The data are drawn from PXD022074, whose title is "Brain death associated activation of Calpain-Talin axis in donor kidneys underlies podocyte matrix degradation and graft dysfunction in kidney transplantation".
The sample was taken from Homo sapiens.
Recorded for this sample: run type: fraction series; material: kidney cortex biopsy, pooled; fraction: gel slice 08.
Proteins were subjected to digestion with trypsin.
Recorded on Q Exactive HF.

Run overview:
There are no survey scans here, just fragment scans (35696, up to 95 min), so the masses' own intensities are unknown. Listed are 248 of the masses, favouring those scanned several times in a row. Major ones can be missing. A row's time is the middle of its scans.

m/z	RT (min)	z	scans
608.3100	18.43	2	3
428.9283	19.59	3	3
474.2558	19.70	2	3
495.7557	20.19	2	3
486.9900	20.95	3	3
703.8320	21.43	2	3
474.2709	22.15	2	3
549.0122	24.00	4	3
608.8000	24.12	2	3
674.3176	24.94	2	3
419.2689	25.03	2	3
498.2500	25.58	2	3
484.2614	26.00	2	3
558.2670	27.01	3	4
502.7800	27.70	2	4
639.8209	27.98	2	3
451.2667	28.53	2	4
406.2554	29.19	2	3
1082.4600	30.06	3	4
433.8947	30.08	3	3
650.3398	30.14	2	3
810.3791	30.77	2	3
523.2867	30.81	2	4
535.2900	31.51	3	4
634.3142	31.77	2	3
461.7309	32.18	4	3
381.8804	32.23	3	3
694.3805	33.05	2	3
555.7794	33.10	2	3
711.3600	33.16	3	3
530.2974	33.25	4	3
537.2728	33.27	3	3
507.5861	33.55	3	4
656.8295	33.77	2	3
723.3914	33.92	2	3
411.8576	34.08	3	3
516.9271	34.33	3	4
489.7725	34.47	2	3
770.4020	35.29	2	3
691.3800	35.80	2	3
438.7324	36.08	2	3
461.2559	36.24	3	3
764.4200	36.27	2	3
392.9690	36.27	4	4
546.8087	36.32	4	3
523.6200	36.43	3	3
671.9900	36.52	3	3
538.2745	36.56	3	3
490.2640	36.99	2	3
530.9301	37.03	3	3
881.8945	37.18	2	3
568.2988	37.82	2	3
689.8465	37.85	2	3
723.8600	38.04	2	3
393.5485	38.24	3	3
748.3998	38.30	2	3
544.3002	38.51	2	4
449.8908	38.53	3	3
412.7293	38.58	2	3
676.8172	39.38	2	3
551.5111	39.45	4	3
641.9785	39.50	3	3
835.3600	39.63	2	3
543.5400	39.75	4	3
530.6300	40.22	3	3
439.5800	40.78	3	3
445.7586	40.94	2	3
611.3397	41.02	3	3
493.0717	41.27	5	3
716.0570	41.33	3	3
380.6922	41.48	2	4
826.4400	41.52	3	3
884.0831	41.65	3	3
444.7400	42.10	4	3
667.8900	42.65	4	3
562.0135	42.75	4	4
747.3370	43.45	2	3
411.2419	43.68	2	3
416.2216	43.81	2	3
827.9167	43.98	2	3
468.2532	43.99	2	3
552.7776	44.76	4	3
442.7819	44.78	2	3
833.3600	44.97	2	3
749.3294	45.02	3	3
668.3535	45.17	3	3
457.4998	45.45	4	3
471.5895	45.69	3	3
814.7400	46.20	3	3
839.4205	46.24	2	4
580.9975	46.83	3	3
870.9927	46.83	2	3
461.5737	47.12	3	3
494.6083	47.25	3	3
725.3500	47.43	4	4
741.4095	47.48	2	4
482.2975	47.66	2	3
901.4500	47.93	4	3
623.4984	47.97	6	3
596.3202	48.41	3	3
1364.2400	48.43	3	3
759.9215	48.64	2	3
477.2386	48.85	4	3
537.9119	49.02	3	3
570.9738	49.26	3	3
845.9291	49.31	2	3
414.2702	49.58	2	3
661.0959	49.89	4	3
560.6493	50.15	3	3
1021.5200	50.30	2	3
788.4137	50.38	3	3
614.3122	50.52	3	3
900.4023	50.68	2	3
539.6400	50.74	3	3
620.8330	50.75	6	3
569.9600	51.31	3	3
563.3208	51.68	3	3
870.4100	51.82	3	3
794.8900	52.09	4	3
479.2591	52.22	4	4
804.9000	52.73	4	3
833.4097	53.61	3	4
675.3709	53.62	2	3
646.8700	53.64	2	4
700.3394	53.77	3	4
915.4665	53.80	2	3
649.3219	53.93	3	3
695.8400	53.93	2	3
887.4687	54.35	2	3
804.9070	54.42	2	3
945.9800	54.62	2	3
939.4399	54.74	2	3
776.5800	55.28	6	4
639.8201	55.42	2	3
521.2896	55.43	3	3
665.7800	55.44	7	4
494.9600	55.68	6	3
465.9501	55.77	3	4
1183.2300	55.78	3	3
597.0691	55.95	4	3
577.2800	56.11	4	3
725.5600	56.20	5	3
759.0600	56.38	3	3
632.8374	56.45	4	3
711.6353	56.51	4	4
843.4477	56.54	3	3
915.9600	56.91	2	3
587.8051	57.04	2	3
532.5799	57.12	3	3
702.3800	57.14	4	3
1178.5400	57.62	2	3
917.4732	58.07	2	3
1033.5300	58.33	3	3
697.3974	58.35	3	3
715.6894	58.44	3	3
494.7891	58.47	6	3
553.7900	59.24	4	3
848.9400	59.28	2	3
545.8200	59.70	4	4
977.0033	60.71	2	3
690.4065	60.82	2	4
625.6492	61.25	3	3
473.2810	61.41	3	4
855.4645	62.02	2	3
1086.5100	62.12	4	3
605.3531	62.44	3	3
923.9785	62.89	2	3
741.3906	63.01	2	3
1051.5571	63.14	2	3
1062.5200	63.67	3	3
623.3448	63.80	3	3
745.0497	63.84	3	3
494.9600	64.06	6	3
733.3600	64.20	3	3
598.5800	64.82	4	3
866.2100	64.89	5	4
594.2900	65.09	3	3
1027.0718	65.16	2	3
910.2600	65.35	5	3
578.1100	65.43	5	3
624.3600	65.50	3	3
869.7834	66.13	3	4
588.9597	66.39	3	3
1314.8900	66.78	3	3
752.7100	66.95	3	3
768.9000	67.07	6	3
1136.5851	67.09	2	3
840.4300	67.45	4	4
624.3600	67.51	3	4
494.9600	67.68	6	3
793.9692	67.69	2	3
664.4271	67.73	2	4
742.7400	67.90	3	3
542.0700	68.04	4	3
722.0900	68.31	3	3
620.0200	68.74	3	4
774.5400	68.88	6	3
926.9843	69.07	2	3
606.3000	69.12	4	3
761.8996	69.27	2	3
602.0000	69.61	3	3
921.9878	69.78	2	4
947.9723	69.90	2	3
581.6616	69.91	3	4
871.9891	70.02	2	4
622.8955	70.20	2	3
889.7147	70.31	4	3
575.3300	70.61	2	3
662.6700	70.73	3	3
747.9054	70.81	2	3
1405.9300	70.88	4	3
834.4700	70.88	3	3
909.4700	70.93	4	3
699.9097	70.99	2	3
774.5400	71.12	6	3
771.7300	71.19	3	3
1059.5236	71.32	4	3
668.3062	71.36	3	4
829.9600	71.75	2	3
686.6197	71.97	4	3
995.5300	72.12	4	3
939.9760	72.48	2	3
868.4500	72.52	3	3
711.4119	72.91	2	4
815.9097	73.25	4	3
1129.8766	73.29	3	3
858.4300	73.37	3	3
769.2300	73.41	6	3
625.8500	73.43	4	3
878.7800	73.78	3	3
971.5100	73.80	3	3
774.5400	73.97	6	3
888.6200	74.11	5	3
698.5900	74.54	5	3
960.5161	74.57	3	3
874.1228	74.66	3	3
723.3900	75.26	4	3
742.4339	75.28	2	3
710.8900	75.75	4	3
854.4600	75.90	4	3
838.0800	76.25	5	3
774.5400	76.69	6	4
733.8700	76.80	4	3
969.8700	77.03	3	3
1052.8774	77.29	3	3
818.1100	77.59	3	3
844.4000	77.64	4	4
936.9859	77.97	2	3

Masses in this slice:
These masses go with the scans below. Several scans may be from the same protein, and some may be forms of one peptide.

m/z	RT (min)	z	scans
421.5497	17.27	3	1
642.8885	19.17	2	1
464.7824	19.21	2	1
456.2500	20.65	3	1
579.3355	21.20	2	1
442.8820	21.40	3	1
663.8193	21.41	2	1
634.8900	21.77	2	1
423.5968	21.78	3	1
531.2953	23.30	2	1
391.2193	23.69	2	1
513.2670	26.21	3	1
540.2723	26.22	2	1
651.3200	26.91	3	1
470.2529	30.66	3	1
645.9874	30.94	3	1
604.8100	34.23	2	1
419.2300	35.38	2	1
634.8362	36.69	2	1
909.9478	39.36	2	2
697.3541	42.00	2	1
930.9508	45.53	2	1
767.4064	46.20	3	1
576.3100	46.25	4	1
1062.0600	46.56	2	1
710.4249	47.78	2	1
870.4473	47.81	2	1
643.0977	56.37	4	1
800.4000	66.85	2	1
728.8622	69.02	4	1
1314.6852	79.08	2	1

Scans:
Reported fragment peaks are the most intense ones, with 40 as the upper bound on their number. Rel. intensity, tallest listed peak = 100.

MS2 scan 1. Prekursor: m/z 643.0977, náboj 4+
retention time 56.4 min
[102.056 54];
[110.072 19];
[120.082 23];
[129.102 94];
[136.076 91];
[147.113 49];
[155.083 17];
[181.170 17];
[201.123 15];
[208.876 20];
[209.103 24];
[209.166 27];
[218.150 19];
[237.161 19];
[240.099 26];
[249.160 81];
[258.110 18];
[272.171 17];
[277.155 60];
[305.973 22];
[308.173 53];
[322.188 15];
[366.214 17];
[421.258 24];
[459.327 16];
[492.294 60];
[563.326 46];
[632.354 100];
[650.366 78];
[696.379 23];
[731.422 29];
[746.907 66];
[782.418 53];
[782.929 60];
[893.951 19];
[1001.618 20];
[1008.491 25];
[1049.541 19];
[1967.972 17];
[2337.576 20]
Assignment: AHVLAASVEQATENFLEKGDKIAK
Assignment confidence: high, 99%
Competing matches: none found
Fragment matches: 102.056: immonium E; 110.072: immonium H; 120.082: immonium F; 129.102: y1-H2O; 147.113: y1; 201.123: y2-NH3; 209.103: b2; 218.150: y2; 240.099: internal-EQ-H2O; 258.110: internal-EQ; 308.173: b3; 366.214: b8-H2O++; 421.258: b4; 459.327: y4; 492.294: b5; 563.326: b6; 632.354: b7-H2O; 650.366: b7; 696.379: y12++; 731.422: b8-H2O; 746.907: y13++; 782.418: y14++; 1001.618: y9

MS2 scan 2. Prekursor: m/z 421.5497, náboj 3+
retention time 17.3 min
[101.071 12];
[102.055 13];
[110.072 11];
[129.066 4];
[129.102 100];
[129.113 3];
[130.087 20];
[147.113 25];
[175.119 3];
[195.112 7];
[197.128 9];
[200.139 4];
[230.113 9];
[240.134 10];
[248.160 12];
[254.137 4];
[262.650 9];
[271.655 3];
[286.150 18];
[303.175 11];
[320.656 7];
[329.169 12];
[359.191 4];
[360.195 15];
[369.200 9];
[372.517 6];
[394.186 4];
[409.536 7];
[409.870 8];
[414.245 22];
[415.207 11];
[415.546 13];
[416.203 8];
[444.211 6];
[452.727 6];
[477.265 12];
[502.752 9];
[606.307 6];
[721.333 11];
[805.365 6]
Assignment: REKQDETQTK
Assignment confidence: high, 99%
Competing matches: none found
Fragment matches: 101.071: immonium Q; 102.055: immonium E; 129.102: y1-H2O; 129.113: a1; 130.087: y1-NH3; 147.113: y1; 230.113: internal-TQ; 248.160: y2; 262.650: b4-H2O++; 271.655: b4++; 286.150: b2; 320.656: b5-NH3++; 329.169: b5++; 359.191: y3-NH3; 414.245: b3; 415.546: precursor-H2O+++; 444.211: b7++; 477.265: y4; 606.307: y5; 721.333: y6

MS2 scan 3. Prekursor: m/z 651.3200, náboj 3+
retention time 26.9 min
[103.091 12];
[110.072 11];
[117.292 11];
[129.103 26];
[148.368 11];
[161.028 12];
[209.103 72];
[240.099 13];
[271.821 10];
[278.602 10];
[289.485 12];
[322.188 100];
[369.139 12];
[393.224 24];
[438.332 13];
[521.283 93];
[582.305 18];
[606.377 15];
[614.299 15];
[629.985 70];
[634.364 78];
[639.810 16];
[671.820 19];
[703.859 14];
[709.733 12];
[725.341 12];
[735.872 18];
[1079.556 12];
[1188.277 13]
Assignment: [-17.0265]-QQELKDVGHRDQM[+15.9949]AAAR
Assignment confidence: fairly high, 90%
Competing matches: none found
Fragment matches: 110.072: immonium H; 240.099: b2; 369.139: b3; 582.305: y11-CH4SO++; 614.299: y11++; 629.985: precursor-CH4SO+++; 671.820: y12++; 725.341: b6; 735.872: y13++

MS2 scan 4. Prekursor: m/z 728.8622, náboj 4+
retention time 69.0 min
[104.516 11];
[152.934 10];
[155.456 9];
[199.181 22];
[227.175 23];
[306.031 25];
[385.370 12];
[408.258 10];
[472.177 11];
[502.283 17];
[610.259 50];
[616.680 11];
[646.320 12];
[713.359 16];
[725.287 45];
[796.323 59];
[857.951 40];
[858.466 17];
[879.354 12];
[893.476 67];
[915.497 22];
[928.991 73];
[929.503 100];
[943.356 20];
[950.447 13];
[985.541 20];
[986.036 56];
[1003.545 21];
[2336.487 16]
Assignment: FRPSLEERLESIISGAALM[+15.9949]ADSSC[+57.0215]TR
Assignment confidence: fairly high, 90%
Competing matches: none found
Fragment matches: 199.181: internal-II-CO; 227.175: internal-II; 472.177: y8++; 610.259: y5; 713.359: b6-NH3; 725.287: y6; 796.323: y7; 857.951: b15++; 879.354: y8-CH4SO; 893.476: b16++; 928.991: b17++; 943.356: y8; 985.541: b18++

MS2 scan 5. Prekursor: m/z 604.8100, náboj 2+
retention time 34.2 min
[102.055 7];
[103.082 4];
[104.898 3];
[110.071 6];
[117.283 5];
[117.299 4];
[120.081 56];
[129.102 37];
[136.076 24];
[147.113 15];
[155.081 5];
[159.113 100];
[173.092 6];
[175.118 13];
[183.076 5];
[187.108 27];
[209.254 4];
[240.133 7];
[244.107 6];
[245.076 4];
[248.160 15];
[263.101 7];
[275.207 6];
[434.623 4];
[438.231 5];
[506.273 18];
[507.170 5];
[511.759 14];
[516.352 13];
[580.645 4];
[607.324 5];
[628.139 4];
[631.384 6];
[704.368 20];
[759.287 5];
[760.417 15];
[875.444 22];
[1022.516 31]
Assignment: SVFDEDLQKK
Assignment confidence: high, 99%
Competing matches: none found
Fragment matches: 102.055: immonium E; 120.081: immonium F; 129.102: y1-H2O; 147.113: y1; 159.113: a2; 187.108: b2; 245.076: internal-DE; 263.101: internal-FD; 275.207: y2; 438.231: y7++; 507.170: internal-FDED; 511.759: y8++; 516.352: y4; 631.384: y5; 760.417: y6; 875.444: y7; 1022.516: y8

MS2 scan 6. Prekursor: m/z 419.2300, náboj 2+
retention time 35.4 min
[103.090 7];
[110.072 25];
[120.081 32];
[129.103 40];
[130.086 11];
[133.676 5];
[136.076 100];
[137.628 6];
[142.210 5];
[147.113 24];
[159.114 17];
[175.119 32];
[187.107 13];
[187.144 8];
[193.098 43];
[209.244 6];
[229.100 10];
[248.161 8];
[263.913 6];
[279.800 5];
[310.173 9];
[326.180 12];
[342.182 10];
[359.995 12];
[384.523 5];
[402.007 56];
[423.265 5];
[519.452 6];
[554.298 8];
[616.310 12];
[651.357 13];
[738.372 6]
Assignment: VSPMLYK
Assignment confidence: high, 99%
Competing matches: none found
Fragment matches: 129.103: y1-H2O; 130.086: y1-NH3; 136.076: immonium Y; 147.113: y1; 159.114: a2; 187.107: b2; 310.173: y2; 326.180: y5++; 342.182: internal-PML; 423.265: y3; 554.298: y4; 651.357: y5; 738.372: y6

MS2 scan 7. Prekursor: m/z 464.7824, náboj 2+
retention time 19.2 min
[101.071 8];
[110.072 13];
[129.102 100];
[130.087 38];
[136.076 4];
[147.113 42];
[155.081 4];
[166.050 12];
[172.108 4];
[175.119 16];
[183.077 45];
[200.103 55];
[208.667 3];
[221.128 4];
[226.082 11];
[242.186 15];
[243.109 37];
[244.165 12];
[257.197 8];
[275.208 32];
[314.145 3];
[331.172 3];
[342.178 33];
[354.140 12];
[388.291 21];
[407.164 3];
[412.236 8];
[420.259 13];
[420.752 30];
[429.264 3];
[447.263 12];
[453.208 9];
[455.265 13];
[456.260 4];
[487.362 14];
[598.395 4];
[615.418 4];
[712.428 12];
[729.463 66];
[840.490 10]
Assignment: AQNQVLKK
Assignment confidence: high, 99%
Competing matches: none found
Fragment matches: 101.071: immonium Q; 129.102: y1-H2O; 130.087: y1-NH3; 147.113: y1; 172.108: a2; 183.077: b2-NH3; 200.103: b2; 242.186: internal-LK; 243.109: internal-QN; 257.197: y2-H2O; 275.208: y2; 314.145: b3; 342.178: internal-NQV; 388.291: y3; 420.752: y7-NH3++; 429.264: y7++; 487.362: y4; 598.395: y5-NH3; 615.418: y5; 712.428: y6-NH3; 729.463: y6; 840.490: y7-NH3

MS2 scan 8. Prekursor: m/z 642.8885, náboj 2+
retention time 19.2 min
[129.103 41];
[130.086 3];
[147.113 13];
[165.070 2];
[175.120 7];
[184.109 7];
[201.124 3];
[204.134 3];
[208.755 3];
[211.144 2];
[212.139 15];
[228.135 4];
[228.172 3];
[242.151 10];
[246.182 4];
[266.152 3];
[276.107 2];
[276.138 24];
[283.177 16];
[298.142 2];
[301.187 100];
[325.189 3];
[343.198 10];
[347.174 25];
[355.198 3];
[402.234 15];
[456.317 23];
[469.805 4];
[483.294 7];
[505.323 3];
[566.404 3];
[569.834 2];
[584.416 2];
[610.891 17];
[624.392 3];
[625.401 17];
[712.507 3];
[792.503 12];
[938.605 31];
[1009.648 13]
Assignment: M[+15.9949]KAPEKKPLVK
Assignment confidence: high, 99%
Competing matches: none found
Fragment matches: 129.103: y1-H2O; 130.086: y1-NH3; 147.113: y1; 212.139: b2-CH4SO; 228.172: y2-H2O; 246.182: y2; 276.138: b2; 283.177: b3-CH4SO; 347.174: b3; 355.198: internal-PEK; 456.317: y4; 469.805: y8++; 483.294: internal-PEKK; 505.323: y9++; 569.834: b10++; 584.416: y5; 610.891: precursor-CH4SO++; 712.507: y6; 938.605: y8; 1009.648: y9

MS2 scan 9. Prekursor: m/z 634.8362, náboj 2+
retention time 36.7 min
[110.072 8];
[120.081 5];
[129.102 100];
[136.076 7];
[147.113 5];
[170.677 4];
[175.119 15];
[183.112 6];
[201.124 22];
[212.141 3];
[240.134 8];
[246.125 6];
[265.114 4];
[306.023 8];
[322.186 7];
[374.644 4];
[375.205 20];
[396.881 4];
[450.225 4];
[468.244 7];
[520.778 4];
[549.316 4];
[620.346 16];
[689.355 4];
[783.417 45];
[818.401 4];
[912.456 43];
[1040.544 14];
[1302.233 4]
Assignment: EVKEYAQVFR
Assignment confidence: high, 99%
Competing matches: none found
Fragment matches: 120.081: immonium F; 136.076: immonium Y; 175.119: y1; 201.124: a2; 322.186: y2; 375.205: internal-QVF; 468.244: b4-H2O; 520.778: y8++; 549.316: y4; 620.346: y5; 783.417: y6; 912.456: y7; 1040.544: y8

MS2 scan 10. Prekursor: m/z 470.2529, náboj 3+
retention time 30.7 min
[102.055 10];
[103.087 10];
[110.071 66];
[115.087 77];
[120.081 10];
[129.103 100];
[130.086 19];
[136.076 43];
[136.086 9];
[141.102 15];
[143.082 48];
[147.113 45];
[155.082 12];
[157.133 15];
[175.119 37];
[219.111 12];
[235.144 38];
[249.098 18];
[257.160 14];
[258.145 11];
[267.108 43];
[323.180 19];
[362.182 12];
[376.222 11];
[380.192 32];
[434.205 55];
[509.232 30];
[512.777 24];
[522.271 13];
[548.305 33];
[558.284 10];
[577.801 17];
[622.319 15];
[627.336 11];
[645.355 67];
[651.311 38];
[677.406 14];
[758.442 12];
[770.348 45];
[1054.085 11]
Assignment: AAIEHELPTATQK
Assignment confidence: high, 99%
Competing matches: none found
Fragment matches: 102.055: immonium E; 110.071: immonium H; 115.087: a2; 129.103: y1-H2O; 130.086: y1-NH3; 143.082: b2; 147.113: y1; 249.098: internal-EH-H2O; 257.160: y2-H2O; 258.145: y2-NH3; 267.108: internal-EH; 323.180: y6++; 362.182: internal-IEH-H2O; 376.222: y3; 380.192: internal-IEH; 509.232: internal-IEHE; 512.777: y9++; 522.271: b5; 548.305: y5; 645.355: y6; 651.311: b6; 758.442: y7

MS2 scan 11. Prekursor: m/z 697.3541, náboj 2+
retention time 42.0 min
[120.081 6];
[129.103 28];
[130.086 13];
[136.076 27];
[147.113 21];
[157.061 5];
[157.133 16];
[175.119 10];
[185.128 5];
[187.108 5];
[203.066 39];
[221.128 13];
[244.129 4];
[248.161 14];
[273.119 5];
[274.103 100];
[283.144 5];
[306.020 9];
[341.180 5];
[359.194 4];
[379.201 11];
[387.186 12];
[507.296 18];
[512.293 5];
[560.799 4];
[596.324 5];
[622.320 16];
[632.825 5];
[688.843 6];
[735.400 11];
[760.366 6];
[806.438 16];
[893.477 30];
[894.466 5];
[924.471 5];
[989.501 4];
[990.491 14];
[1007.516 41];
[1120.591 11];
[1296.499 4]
Assignment: SDALNSAIDKMTK
Assignment confidence: high, 99%
Competing matches: none found
Fragment matches: 129.103: y1-H2O; 130.086: y1-NH3; 147.113: y1; 157.133: internal-AL-CO; 185.128: internal-AL; 203.066: b2; 244.129: internal-DK; 248.161: y2; 273.119: internal-NSA; 274.103: b3; 359.194: a4; 379.201: y3; 387.186: b4; 507.296: y4; 560.799: y10++; 596.324: y11++; 622.320: y5; 688.843: precursor-NH3++; 735.400: y6; 806.438: y7; 893.477: y8; 989.501: y9-H2O; 990.491: y9-NH3; 1007.516: y9; 1120.591: y10

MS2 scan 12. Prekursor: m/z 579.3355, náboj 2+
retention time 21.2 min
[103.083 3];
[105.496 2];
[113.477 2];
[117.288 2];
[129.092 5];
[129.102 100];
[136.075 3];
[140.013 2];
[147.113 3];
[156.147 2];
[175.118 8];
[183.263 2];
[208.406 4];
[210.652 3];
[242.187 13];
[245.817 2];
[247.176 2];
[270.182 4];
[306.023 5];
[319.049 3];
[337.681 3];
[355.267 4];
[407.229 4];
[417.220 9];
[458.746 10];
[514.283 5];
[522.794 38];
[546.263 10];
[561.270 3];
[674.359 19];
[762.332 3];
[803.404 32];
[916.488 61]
Assignment: IKLEKENQR
Assignment confidence: high, 99%
Competing matches: none found
Fragment matches: 175.118: y1; 242.187: b2; 337.681: y5++; 355.267: b3; 417.220: y3; 458.746: y7++; 514.283: y8-NH3++; 522.794: y8++; 546.263: y4; 674.359: y5; 803.404: y6; 916.488: y7

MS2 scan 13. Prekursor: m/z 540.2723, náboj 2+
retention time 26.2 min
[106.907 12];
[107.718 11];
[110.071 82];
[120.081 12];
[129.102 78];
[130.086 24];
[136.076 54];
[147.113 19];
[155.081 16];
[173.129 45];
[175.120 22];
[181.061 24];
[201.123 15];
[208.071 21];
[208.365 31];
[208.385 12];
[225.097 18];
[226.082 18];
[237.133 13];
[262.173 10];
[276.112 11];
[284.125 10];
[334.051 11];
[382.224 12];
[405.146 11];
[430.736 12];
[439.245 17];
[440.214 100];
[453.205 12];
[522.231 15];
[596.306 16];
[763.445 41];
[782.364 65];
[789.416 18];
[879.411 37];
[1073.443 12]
Assignment: LSPGESAYQK
Assignment confidence: medium, 80%
Competing matches: none found
Fragment matches: 129.102: y1-H2O; 130.086: y1-NH3; 136.076: immonium Y; 147.113: y1; 173.129: a2; 201.123: b2; 284.125: internal-PGE; 440.214: y8++; 596.306: y5; 782.364: y7; 879.411: y8

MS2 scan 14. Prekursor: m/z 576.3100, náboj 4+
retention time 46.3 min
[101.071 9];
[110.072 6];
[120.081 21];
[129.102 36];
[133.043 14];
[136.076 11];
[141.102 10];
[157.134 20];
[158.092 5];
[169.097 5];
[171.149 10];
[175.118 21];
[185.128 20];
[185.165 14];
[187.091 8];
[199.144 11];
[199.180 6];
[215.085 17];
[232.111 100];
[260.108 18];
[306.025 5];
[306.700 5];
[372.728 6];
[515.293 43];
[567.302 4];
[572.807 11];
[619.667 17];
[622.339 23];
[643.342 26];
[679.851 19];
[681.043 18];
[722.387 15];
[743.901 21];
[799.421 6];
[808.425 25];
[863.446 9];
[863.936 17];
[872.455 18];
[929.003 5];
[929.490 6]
Assignment: C[+57.0215]VIALQEKDVDGLDRTAGAIR selected as M+2
Assignment confidence: high, 99%
Competing matches: none found
Fragment matches: 101.071: immonium Q; 133.043: a1; 157.134: internal-IA-CO; 158.092: y1-NH3; 175.118: y1; 185.128: internal-IA; 232.111: a2; 260.108: b2; 372.728: y7++; 515.293: y10++; 572.807: y11++; 619.667: y17+++; 622.339: y12++; 643.342: y18+++; 679.851: y13++; 681.043: y19+++; 743.901: y14++; 799.421: y15-H2O++; 808.425: y15++; 863.446: y16-H2O++; 863.936: y16-NH3++; 872.455: y16++; 929.003: y17++

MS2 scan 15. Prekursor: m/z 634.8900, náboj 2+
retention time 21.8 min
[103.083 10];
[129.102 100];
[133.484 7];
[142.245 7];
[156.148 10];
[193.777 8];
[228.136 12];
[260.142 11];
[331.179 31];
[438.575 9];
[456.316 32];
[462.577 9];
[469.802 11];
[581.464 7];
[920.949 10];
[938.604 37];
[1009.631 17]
Against scan 8, the neutral mass is about 16.00 Da lighter. Shared peaks include scan 8's y4, y8, y8++ and y9. Shifted by that mass: scan 8's b2 to 260.142, b3 to 331.179.
Assignment: MKAPEKKPLVK
Assignment confidence: fairly high, 90%
Competing matches: none found
Fragment matches: 129.102: y1-H2O; 260.142: b2; 331.179: b3; 456.316: y4; 469.802: y8++; 938.604: y8; 1009.631: y9

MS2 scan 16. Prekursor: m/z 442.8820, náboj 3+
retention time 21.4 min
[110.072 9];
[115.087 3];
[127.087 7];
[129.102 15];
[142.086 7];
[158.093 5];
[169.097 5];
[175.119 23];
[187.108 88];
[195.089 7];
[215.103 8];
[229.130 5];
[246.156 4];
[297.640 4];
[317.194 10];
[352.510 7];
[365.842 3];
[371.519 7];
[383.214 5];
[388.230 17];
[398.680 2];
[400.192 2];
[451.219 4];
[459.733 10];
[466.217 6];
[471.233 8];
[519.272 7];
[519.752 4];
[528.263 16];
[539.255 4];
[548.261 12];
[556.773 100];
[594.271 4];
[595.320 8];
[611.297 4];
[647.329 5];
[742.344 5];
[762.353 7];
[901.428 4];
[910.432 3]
Assignment: DVGHRDQMAAAR
Assignment confidence: high, 99%
Competing matches: none found
Fragment matches: 110.072: immonium H; 158.093: y1-NH3; 175.119: y1; 187.108: a2; 195.089: internal-GH; 215.103: b2; 229.130: y2-NH3; 246.156: y2; 317.194: y3; 352.510: y9+++; 371.519: y10+++; 388.230: y4; 451.219: y8-NH3++; 459.733: y8++; 466.217: internal-GHRD; 519.272: y5; 519.752: y9-NH3++; 528.263: y9++; 548.261: b5-NH3; 556.773: y10++; 647.329: y6; 762.353: y7; 901.428: y8-NH3
Probable co-eluting peptide: RDQALTEEHAR/3 at m/z 442.56, with 383.214: y3; 400.192: b3; 471.233: b4; 742.344: y6

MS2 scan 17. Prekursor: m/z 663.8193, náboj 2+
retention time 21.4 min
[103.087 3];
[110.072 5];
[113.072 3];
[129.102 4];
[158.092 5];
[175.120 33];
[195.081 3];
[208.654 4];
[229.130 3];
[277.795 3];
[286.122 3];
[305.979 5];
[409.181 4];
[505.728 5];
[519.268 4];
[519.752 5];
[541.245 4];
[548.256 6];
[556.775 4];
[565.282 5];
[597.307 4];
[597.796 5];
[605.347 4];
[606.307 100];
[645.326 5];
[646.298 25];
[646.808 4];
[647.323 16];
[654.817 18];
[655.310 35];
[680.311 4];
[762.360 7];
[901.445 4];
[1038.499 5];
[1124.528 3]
Same neutral mass as scan 16, in a different charge state and at about the same time. The peaks in common include scan 16's y1, y5, y6, y7 and y10++.
Assignment: DVGHRDQMAAAR
Assignment confidence: high, 99%
Competing matches: none found
Fragment matches: 110.072: immonium H; 158.092: y1-NH3; 175.120: y1; 229.130: y2-NH3; 409.181: b4; 505.728: b9++; 519.268: y5; 519.752: y9-NH3++; 541.245: b10++; 548.256: b5-NH3; 556.775: y10++; 565.282: b5; 597.307: y11-H2O++; 597.796: y11-NH3++; 606.307: y11++; 647.323: y6; 654.817: precursor-H2O++; 655.310: precursor-NH3++; 680.311: b6; 762.360: y7; 901.445: y8-NH3; 1038.499: y9-NH3

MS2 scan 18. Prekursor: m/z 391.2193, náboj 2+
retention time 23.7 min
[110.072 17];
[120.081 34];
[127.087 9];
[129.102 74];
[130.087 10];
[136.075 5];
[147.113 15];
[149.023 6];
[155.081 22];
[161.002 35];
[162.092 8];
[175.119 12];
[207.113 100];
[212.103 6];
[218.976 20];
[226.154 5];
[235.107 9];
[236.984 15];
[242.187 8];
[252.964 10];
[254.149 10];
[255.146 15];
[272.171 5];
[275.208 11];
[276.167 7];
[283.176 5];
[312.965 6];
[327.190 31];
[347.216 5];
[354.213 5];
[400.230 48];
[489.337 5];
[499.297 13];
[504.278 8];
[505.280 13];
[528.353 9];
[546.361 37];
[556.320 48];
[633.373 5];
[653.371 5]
Assignment: AGPGVGAPR
Assignment confidence: high, 99%
Competing matches: none found
Fragment matches: 175.119: y1; 212.103: internal-GPG; 254.149: internal-PGV; 255.146: y2-NH3; 272.171: y2; 327.190: y7++; 400.230: y4; 499.297: y5; 556.320: y6; 653.371: y7

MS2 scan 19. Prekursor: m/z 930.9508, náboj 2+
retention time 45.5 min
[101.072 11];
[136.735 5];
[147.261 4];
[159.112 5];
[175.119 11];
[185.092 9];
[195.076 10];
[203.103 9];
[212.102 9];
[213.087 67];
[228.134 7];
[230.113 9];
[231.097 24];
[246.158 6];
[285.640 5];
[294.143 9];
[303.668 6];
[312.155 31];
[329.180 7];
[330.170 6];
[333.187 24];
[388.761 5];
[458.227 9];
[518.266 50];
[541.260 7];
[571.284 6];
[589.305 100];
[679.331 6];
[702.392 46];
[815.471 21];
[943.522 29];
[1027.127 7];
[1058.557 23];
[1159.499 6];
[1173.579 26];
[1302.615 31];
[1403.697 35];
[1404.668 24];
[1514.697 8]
Assignment: [+42.0106]-TSVQTEDDQLIAGQSAR
Assignment confidence: fairly high, 85%
Competing matches: none found
Fragment matches: 101.072: immonium Q; 175.119: y1; 203.103: a2; 212.102: internal-QT-H2O; 213.087: b2-H2O; 228.134: internal-VQ; 230.113: internal-QT; 231.097: b2; 246.158: y2; 312.155: b3-H2O; 329.180: internal-VQT; 330.170: b3; 333.187: y3; 458.227: b4; 518.266: y5; 541.260: b5-H2O; 571.284: y6-H2O; 589.305: y6; 702.392: y7; 815.471: y8; 943.522: y9; 1058.557: y10; 1159.499: b10; 1173.579: y11; 1302.615: y12; 1403.697: y13; 1514.697: y14-NH3

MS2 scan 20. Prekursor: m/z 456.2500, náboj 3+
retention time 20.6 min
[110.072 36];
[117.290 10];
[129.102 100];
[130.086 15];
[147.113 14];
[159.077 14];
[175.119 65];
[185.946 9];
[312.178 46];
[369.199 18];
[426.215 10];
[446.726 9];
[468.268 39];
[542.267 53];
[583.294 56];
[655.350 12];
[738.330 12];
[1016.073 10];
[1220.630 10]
Assignment: RQQELKDVGHR selected as M+1
Assignment confidence: high, 99%
Competing matches: none found
Fragment matches: 110.072: immonium H; 175.119: y1; 312.178: y2; 369.199: y3; 468.268: y4; 542.267: b4; 583.294: y5; 655.350: b5

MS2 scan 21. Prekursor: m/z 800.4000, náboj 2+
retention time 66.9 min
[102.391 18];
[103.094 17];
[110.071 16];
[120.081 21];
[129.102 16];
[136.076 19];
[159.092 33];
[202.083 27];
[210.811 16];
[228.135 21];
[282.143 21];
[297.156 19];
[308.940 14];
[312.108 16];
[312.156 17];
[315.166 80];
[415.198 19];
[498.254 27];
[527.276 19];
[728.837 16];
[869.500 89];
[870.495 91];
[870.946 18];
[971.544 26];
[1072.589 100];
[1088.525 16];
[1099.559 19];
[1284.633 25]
Assignment: not identified

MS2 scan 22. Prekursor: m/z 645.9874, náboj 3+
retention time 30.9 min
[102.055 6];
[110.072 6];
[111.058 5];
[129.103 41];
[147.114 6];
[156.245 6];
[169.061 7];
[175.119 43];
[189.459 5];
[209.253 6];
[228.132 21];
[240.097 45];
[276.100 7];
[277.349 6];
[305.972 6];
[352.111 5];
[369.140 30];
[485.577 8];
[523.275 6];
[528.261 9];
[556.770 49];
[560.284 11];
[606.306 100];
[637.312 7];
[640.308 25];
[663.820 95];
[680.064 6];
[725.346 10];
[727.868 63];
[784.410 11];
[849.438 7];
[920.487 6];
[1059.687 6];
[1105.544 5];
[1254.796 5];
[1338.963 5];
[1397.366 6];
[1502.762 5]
Relative to scan 3, this peptide measures about 16.00 Da lighter. The peaks in common include scan 3's b2, b3 and b6. Shifted by that mass, divided by the ion's charge: that scan's y11++ to 606.306, y12++ to 663.820, y13++ to 727.868.
Assignment: [-17.0265]-QQELKDVGHRDQMAAAR
Assignment confidence: high, 99%
Competing matches: none found
Fragment matches: 102.055: immonium E; 110.072: immonium H; 175.119: y1; 240.097: b2; 352.111: b3-NH3; 369.140: b3; 523.275: y14+++; 528.261: y9++; 556.770: y10++; 606.306: y11++; 640.308: precursor-NH3+++; 663.820: y12++; 725.346: b6; 727.868: y13++; 784.410: y14++

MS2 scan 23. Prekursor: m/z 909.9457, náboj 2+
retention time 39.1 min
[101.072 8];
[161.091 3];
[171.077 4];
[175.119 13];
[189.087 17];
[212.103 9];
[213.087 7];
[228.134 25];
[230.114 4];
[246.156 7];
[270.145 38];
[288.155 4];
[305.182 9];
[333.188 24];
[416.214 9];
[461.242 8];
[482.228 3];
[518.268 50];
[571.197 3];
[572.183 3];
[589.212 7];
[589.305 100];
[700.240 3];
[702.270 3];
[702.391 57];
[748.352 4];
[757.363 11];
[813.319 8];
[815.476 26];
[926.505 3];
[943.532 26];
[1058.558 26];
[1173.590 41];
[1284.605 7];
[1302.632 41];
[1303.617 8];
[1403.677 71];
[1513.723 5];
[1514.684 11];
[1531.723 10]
Against scan 19, this peptide measures about 42.01 Da lighter. Recurring here: that scan's y6, y7, y8, y9, y10, y11, y12 and y13. Shifted by that mass: scan 19's b2 to 189.087, b3 to 288.155, b4 to 416.214.
Assignment: TSVQTEDDQLIAGQSAR
Assignment confidence: high, 99%
Competing matches: none found
Fragment matches: 101.072: immonium Q; 161.091: a2; 171.077: b2-H2O; 175.119: y1; 189.087: b2; 212.103: internal-QT-H2O; 228.134: internal-VQ; 230.114: internal-QT; 246.156: y2; 270.145: b3-H2O; 288.155: b3; 333.188: y3; 416.214: b4; 461.242: y4; 518.268: y5; 589.305: y6; 702.391: y7; 757.363: y14-H2O++; 815.476: y8; 926.505: y9-NH3; 943.532: y9; 1058.558: y10; 1173.590: y11; 1284.605: b12-NH3; 1302.632: y12; 1403.677: y13; 1513.723: y14-H2O; 1531.723: y14

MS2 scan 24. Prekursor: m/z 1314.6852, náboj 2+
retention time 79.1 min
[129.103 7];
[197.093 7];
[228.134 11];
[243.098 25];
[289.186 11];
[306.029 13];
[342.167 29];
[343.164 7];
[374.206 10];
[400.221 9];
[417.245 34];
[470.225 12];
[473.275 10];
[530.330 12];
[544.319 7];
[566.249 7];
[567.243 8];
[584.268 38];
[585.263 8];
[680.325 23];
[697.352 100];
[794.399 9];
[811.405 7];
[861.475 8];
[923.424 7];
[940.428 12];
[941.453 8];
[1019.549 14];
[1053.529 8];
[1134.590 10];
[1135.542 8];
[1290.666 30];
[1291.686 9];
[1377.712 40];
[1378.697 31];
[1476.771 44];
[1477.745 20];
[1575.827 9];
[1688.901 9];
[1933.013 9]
Assignment: [+42.0106]-AEVQNLGGELVVSGVDSAMSLIQAAK
Assignment confidence: fairly high, 85%
Competing matches: none found
Fragment matches: 129.103: y1-H2O; 228.134: internal-VQ; 243.098: b2; 289.186: y3; 342.167: b3; 400.221: y4-NH3; 417.245: y4; 470.225: b4; 530.330: y5; 566.249: b5-H2O; 567.243: b5-NH3; 584.268: b5; 680.325: b6-NH3; 697.352: b6; 811.405: b8; 861.475: y8; 923.424: b9-NH3; 940.428: b9; 1019.549: y10; 1053.529: b10; 1134.590: y11; 1135.542: b11-NH3; 1290.666: y13; 1377.712: y14; 1378.697: b14-NH3; 1476.771: y15; 1477.745: b15-NH3; 1575.827: y16; 1688.901: y17

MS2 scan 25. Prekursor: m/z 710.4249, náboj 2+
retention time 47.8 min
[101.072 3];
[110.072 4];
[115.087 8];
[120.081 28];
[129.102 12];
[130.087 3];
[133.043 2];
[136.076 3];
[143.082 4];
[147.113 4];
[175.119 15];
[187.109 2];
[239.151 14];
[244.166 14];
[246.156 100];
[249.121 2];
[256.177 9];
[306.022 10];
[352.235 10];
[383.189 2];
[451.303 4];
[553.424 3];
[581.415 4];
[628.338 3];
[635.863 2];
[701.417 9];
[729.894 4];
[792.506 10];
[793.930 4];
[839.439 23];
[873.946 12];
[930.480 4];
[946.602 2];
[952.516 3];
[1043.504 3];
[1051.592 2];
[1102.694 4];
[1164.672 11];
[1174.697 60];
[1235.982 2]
Assignment: VRLVLPNPGLDAR
Assignment confidence: high, 99%
Competing matches: none found
Fragment matches: 175.119: y1; 239.151: b2-NH3; 246.156: y2; 256.177: b2; 352.235: b3-NH3; 451.303: b4-NH3; 581.415: b5; 628.338: y6; 701.417: precursor-H2O++; 792.506: b7; 839.439: y8; 952.516: y9; 1051.592: y10; 1164.672: y11; 1174.697: b11

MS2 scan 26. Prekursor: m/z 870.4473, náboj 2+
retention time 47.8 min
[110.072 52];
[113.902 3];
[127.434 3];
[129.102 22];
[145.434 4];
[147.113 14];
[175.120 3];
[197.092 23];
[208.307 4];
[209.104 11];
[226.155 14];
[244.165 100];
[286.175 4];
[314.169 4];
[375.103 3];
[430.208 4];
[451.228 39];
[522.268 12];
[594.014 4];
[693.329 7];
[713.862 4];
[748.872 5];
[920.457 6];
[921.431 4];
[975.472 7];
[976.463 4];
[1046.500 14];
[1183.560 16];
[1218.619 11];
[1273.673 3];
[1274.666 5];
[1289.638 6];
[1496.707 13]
Assignment: [+42.0106]-TAVHAGNINFKWDPK
Assignment confidence: high, 99%
Competing matches: none found
Fragment matches: 110.072: immonium H; 129.102: y1-H2O; 147.113: y1; 197.092: b2-H2O; 209.104: internal-HA; 226.155: y2-H2O; 244.165: y2; 286.175: a3; 314.169: b3; 430.208: internal-KWD; 451.228: b4; 522.268: b5; 693.329: b7; 713.862: y12++; 748.872: b13++; 920.457: b9; 1218.619: y10; 1496.707: b13

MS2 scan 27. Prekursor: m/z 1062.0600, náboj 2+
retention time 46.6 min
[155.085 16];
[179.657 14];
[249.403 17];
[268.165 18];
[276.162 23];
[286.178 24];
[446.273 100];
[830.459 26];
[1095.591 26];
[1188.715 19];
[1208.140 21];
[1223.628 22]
Assignment: LATLETEAAQHQAVVDGLTR
Assignment confidence: fairly high, 90%
Competing matches: none found
Fragment matches: 268.165: b3-H2O; 276.162: y2; 286.178: b3; 446.273: y4; 830.459: y8; 1095.591: y10; 1223.628: y11

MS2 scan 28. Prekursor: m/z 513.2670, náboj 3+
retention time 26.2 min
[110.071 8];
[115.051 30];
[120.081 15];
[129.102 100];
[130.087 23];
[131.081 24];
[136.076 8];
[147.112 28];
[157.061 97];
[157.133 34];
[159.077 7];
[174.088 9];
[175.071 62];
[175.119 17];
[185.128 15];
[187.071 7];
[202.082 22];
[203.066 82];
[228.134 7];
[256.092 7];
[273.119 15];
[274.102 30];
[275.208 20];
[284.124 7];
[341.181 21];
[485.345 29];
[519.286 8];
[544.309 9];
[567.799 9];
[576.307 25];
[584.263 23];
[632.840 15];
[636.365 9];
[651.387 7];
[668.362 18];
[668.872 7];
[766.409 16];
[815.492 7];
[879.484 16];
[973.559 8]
Compared with scan 11, the neutral mass is about 144.09 Da heavier. Recurring here: scan 11's b2, b3 and y1. Shifted by that mass, divided by the ion's charge: scan 11's y4 to 651.387 (y5 here), y5 to 766.409 (y6 here), y6 to 879.484 (y7 here), y10++ to 632.840 (y11++ here), y11++ to 668.362 (y12++ here).
Assignment: SDALNSAIDKM[+15.9949]TKK
Assignment confidence: high, 99%
Competing matches: none found
Fragment matches: 129.102: y1-H2O; 130.087: y1-NH3; 131.081: internal-SA-CO; 147.112: y1; 157.133: internal-AL-CO; 159.077: internal-SA; 174.088: internal-NS-CO; 175.071: a2; 185.128: internal-AL; 187.071: internal-DA; 202.082: internal-NS; 203.066: b2; 228.134: internal-LN; 256.092: b3-H2O; 273.119: internal-NSA; 274.102: b3; 275.208: y2; 519.286: y9++; 544.309: y10-CH4SO++; 567.799: y10-NH3++; 576.307: y10++; 632.840: y11++; 636.365: y12-CH4SO++; 651.387: y5; 668.362: y12++; 766.409: y6; 815.492: y7-CH4SO; 879.484: y7; 973.559: y9-CH4SO

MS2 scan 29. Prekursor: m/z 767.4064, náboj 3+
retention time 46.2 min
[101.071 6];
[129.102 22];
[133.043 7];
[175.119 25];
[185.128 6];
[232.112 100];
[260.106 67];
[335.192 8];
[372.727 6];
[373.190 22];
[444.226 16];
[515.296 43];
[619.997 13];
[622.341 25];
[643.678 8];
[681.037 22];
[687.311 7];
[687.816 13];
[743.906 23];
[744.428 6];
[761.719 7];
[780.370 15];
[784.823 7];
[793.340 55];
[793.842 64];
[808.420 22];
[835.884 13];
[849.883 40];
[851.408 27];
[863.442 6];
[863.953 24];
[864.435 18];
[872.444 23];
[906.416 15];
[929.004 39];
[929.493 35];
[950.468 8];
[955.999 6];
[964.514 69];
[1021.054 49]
Assignment: C[+57.0215]VIALQEKDVDGLDRTAGAIR
Assignment confidence: high, 99%
Competing matches: none found
Fragment matches: 101.071: immonium Q; 133.043: a1; 175.119: y1; 185.128: internal-IA; 232.112: a2; 260.106: b2; 372.727: y7++; 373.190: b3; 444.226: b4; 515.296: y10++; 622.341: y12++; 681.037: y19+++; 743.906: y14++; 808.420: y15++; 863.442: y16-H2O++; 872.444: y16++; 929.004: y17++; 955.999: y18-NH3++; 964.514: y18++; 1021.054: y19++

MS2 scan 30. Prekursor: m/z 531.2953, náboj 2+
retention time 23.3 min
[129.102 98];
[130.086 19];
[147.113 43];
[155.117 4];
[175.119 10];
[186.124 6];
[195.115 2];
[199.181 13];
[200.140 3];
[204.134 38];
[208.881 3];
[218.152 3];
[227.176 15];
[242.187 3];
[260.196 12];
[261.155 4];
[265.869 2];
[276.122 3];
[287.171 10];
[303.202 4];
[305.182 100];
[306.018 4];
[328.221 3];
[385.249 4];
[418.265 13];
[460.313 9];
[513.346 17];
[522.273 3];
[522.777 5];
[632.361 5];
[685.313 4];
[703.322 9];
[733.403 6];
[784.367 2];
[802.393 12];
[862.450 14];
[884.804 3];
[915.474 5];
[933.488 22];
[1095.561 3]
Assignment: KAETGDTVLK
Assignment confidence: high, 99%
Competing matches: none found
Fragment matches: 129.102: y1-H2O; 130.086: y1-NH3; 147.113: y1; 200.140: b2; 242.187: y2-H2O; 260.196: y2; 460.313: y4; 522.777: precursor-NH3++; 632.361: y6; 685.313: b7-H2O; 703.322: b7; 733.403: y7; 802.393: b8; 862.450: y8; 915.474: b9; 933.488: y9

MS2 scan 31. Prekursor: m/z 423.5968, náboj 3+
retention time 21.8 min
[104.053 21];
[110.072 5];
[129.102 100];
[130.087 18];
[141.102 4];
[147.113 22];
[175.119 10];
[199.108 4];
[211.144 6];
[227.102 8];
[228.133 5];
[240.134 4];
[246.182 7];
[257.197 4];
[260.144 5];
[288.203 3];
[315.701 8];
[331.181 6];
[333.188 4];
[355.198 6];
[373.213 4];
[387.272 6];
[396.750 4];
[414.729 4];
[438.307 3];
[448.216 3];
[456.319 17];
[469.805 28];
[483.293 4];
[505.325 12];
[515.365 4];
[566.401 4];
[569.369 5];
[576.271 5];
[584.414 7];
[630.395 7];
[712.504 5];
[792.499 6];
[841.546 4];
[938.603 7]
Same neutral mass as scan 15, at another charge and at about the same time. Recurring here: that scan's b2, b3, y4, y8 and y8++.
Assignment: MKAPEKKPLVK
Assignment confidence: high, 99%
Competing matches: none found
Fragment matches: 104.053: immonium M; 129.102: y1-H2O; 130.087: y1-NH3; 147.113: y1; 199.108: internal-PE-CO; 211.144: internal-PL; 227.102: internal-PE; 246.182: y2; 257.197: internal-KK; 260.144: b2; 331.181: b3; 355.198: internal-PEK; 438.307: y4-H2O; 456.319: y4; 469.805: y8++; 483.293: internal-PEKK; 505.325: y9++; 569.369: y10++; 584.414: y5; 712.504: y6; 841.546: y7; 938.603: y8

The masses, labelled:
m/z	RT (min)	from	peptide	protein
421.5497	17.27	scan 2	REKQDETQTK	CTNNA1
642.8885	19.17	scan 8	M[+15.9949]KAPEKKPLVK	CTNNA1 (or a close relative)
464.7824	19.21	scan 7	AQNQVLKK	PPP1R21
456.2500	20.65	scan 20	RQQELKDVGHR selected as M+1	CTNNA1
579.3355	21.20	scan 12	IKLEKENQR	PPP1R21
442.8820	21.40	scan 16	DVGHRDQMAAAR	CTNNA1
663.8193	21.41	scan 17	DVGHRDQMAAAR	CTNNA1
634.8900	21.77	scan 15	MKAPEKKPLVK	CTNNA1 (or a close relative)
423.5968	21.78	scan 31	MKAPEKKPLVK	CTNNA1 (or a close relative)
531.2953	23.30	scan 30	KAETGDTVLK	VCAM1
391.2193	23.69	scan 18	AGPGVGAPR	PPP1R18
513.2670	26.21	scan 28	SDALNSAIDKM[+15.9949]TKK	CTNNA1
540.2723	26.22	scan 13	LSPGESAYQK (uncertain)	PPP1R18, if the peptide is right
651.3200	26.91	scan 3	[-17.0265]-QQELKDVGHRDQM[+15.9949]AAAR	CTNNA1
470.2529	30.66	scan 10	AAIEHELPTATQK	PPP1R21
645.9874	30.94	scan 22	[-17.0265]-QQELKDVGHRDQMAAAR	CTNNA1
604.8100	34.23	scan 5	SVFDEDLQKK	PPP1R21
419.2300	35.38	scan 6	VSPMLYK	CUL4A
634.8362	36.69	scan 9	EVKEYAQVFR	CTNNA1 (or a close relative)
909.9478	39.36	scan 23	TSVQTEDDQLIAGQSAR	CTNNA1 (or a close relative)
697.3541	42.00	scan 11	SDALNSAIDKMTK	CTNNA1
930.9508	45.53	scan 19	[+42.0106]-TSVQTEDDQLIAGQSAR	CTNNA1 (or a close relative)
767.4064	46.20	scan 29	C[+57.0215]VIALQEKDVDGLDRTAGAIR	CTNNA1
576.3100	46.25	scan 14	C[+57.0215]VIALQEKDVDGLDRTAGAIR selected as M+2	CTNNA1
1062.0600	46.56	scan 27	LATLETEAAQHQAVVDGLTR	PPP1R21
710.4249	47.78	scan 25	VRLVLPNPGLDAR	SLC6A19
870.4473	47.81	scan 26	[+42.0106]-TAVHAGNINFKWDPK	CTNNA1
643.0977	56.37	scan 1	AHVLAASVEQATENFLEKGDKIAK	CTNNA1
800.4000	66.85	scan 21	unassigned	-
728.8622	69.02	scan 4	FRPSLEERLESIISGAALM[+15.9949]ADSSC[+57.0215]TR	CTNNA1 (or a close relative)
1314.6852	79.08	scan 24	[+42.0106]-AEVQNLGGELVVSGVDSAMSLIQAAK	CTNNA1

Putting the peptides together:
- Scans 1, 2, 3, 4, 8, 9, 11, 14, 15, 16, 17, 19, 20, 22, 23, 24, 26, 28, 29 and 31: 14 peptides of Catenin alpha-1 (CTNNA1, P35221). These scans cover residues 2-16, 58-81, 194-211, 301-326, 361-374, 415-424, 526-546, 654-670, 798-823 and 861-881 of its 906 residues. 4 of the peptides could also come from a close relative.
- Scans 5, 7, 10, 12 and 27: 5 peptides of Protein phosphatase 1 regulatory subunit 21 (PPP1R21, Q6ZMI0). These scans cover residues 22-29, 106-115, 144-163, 449-461 and 591-599 of its 780 residues.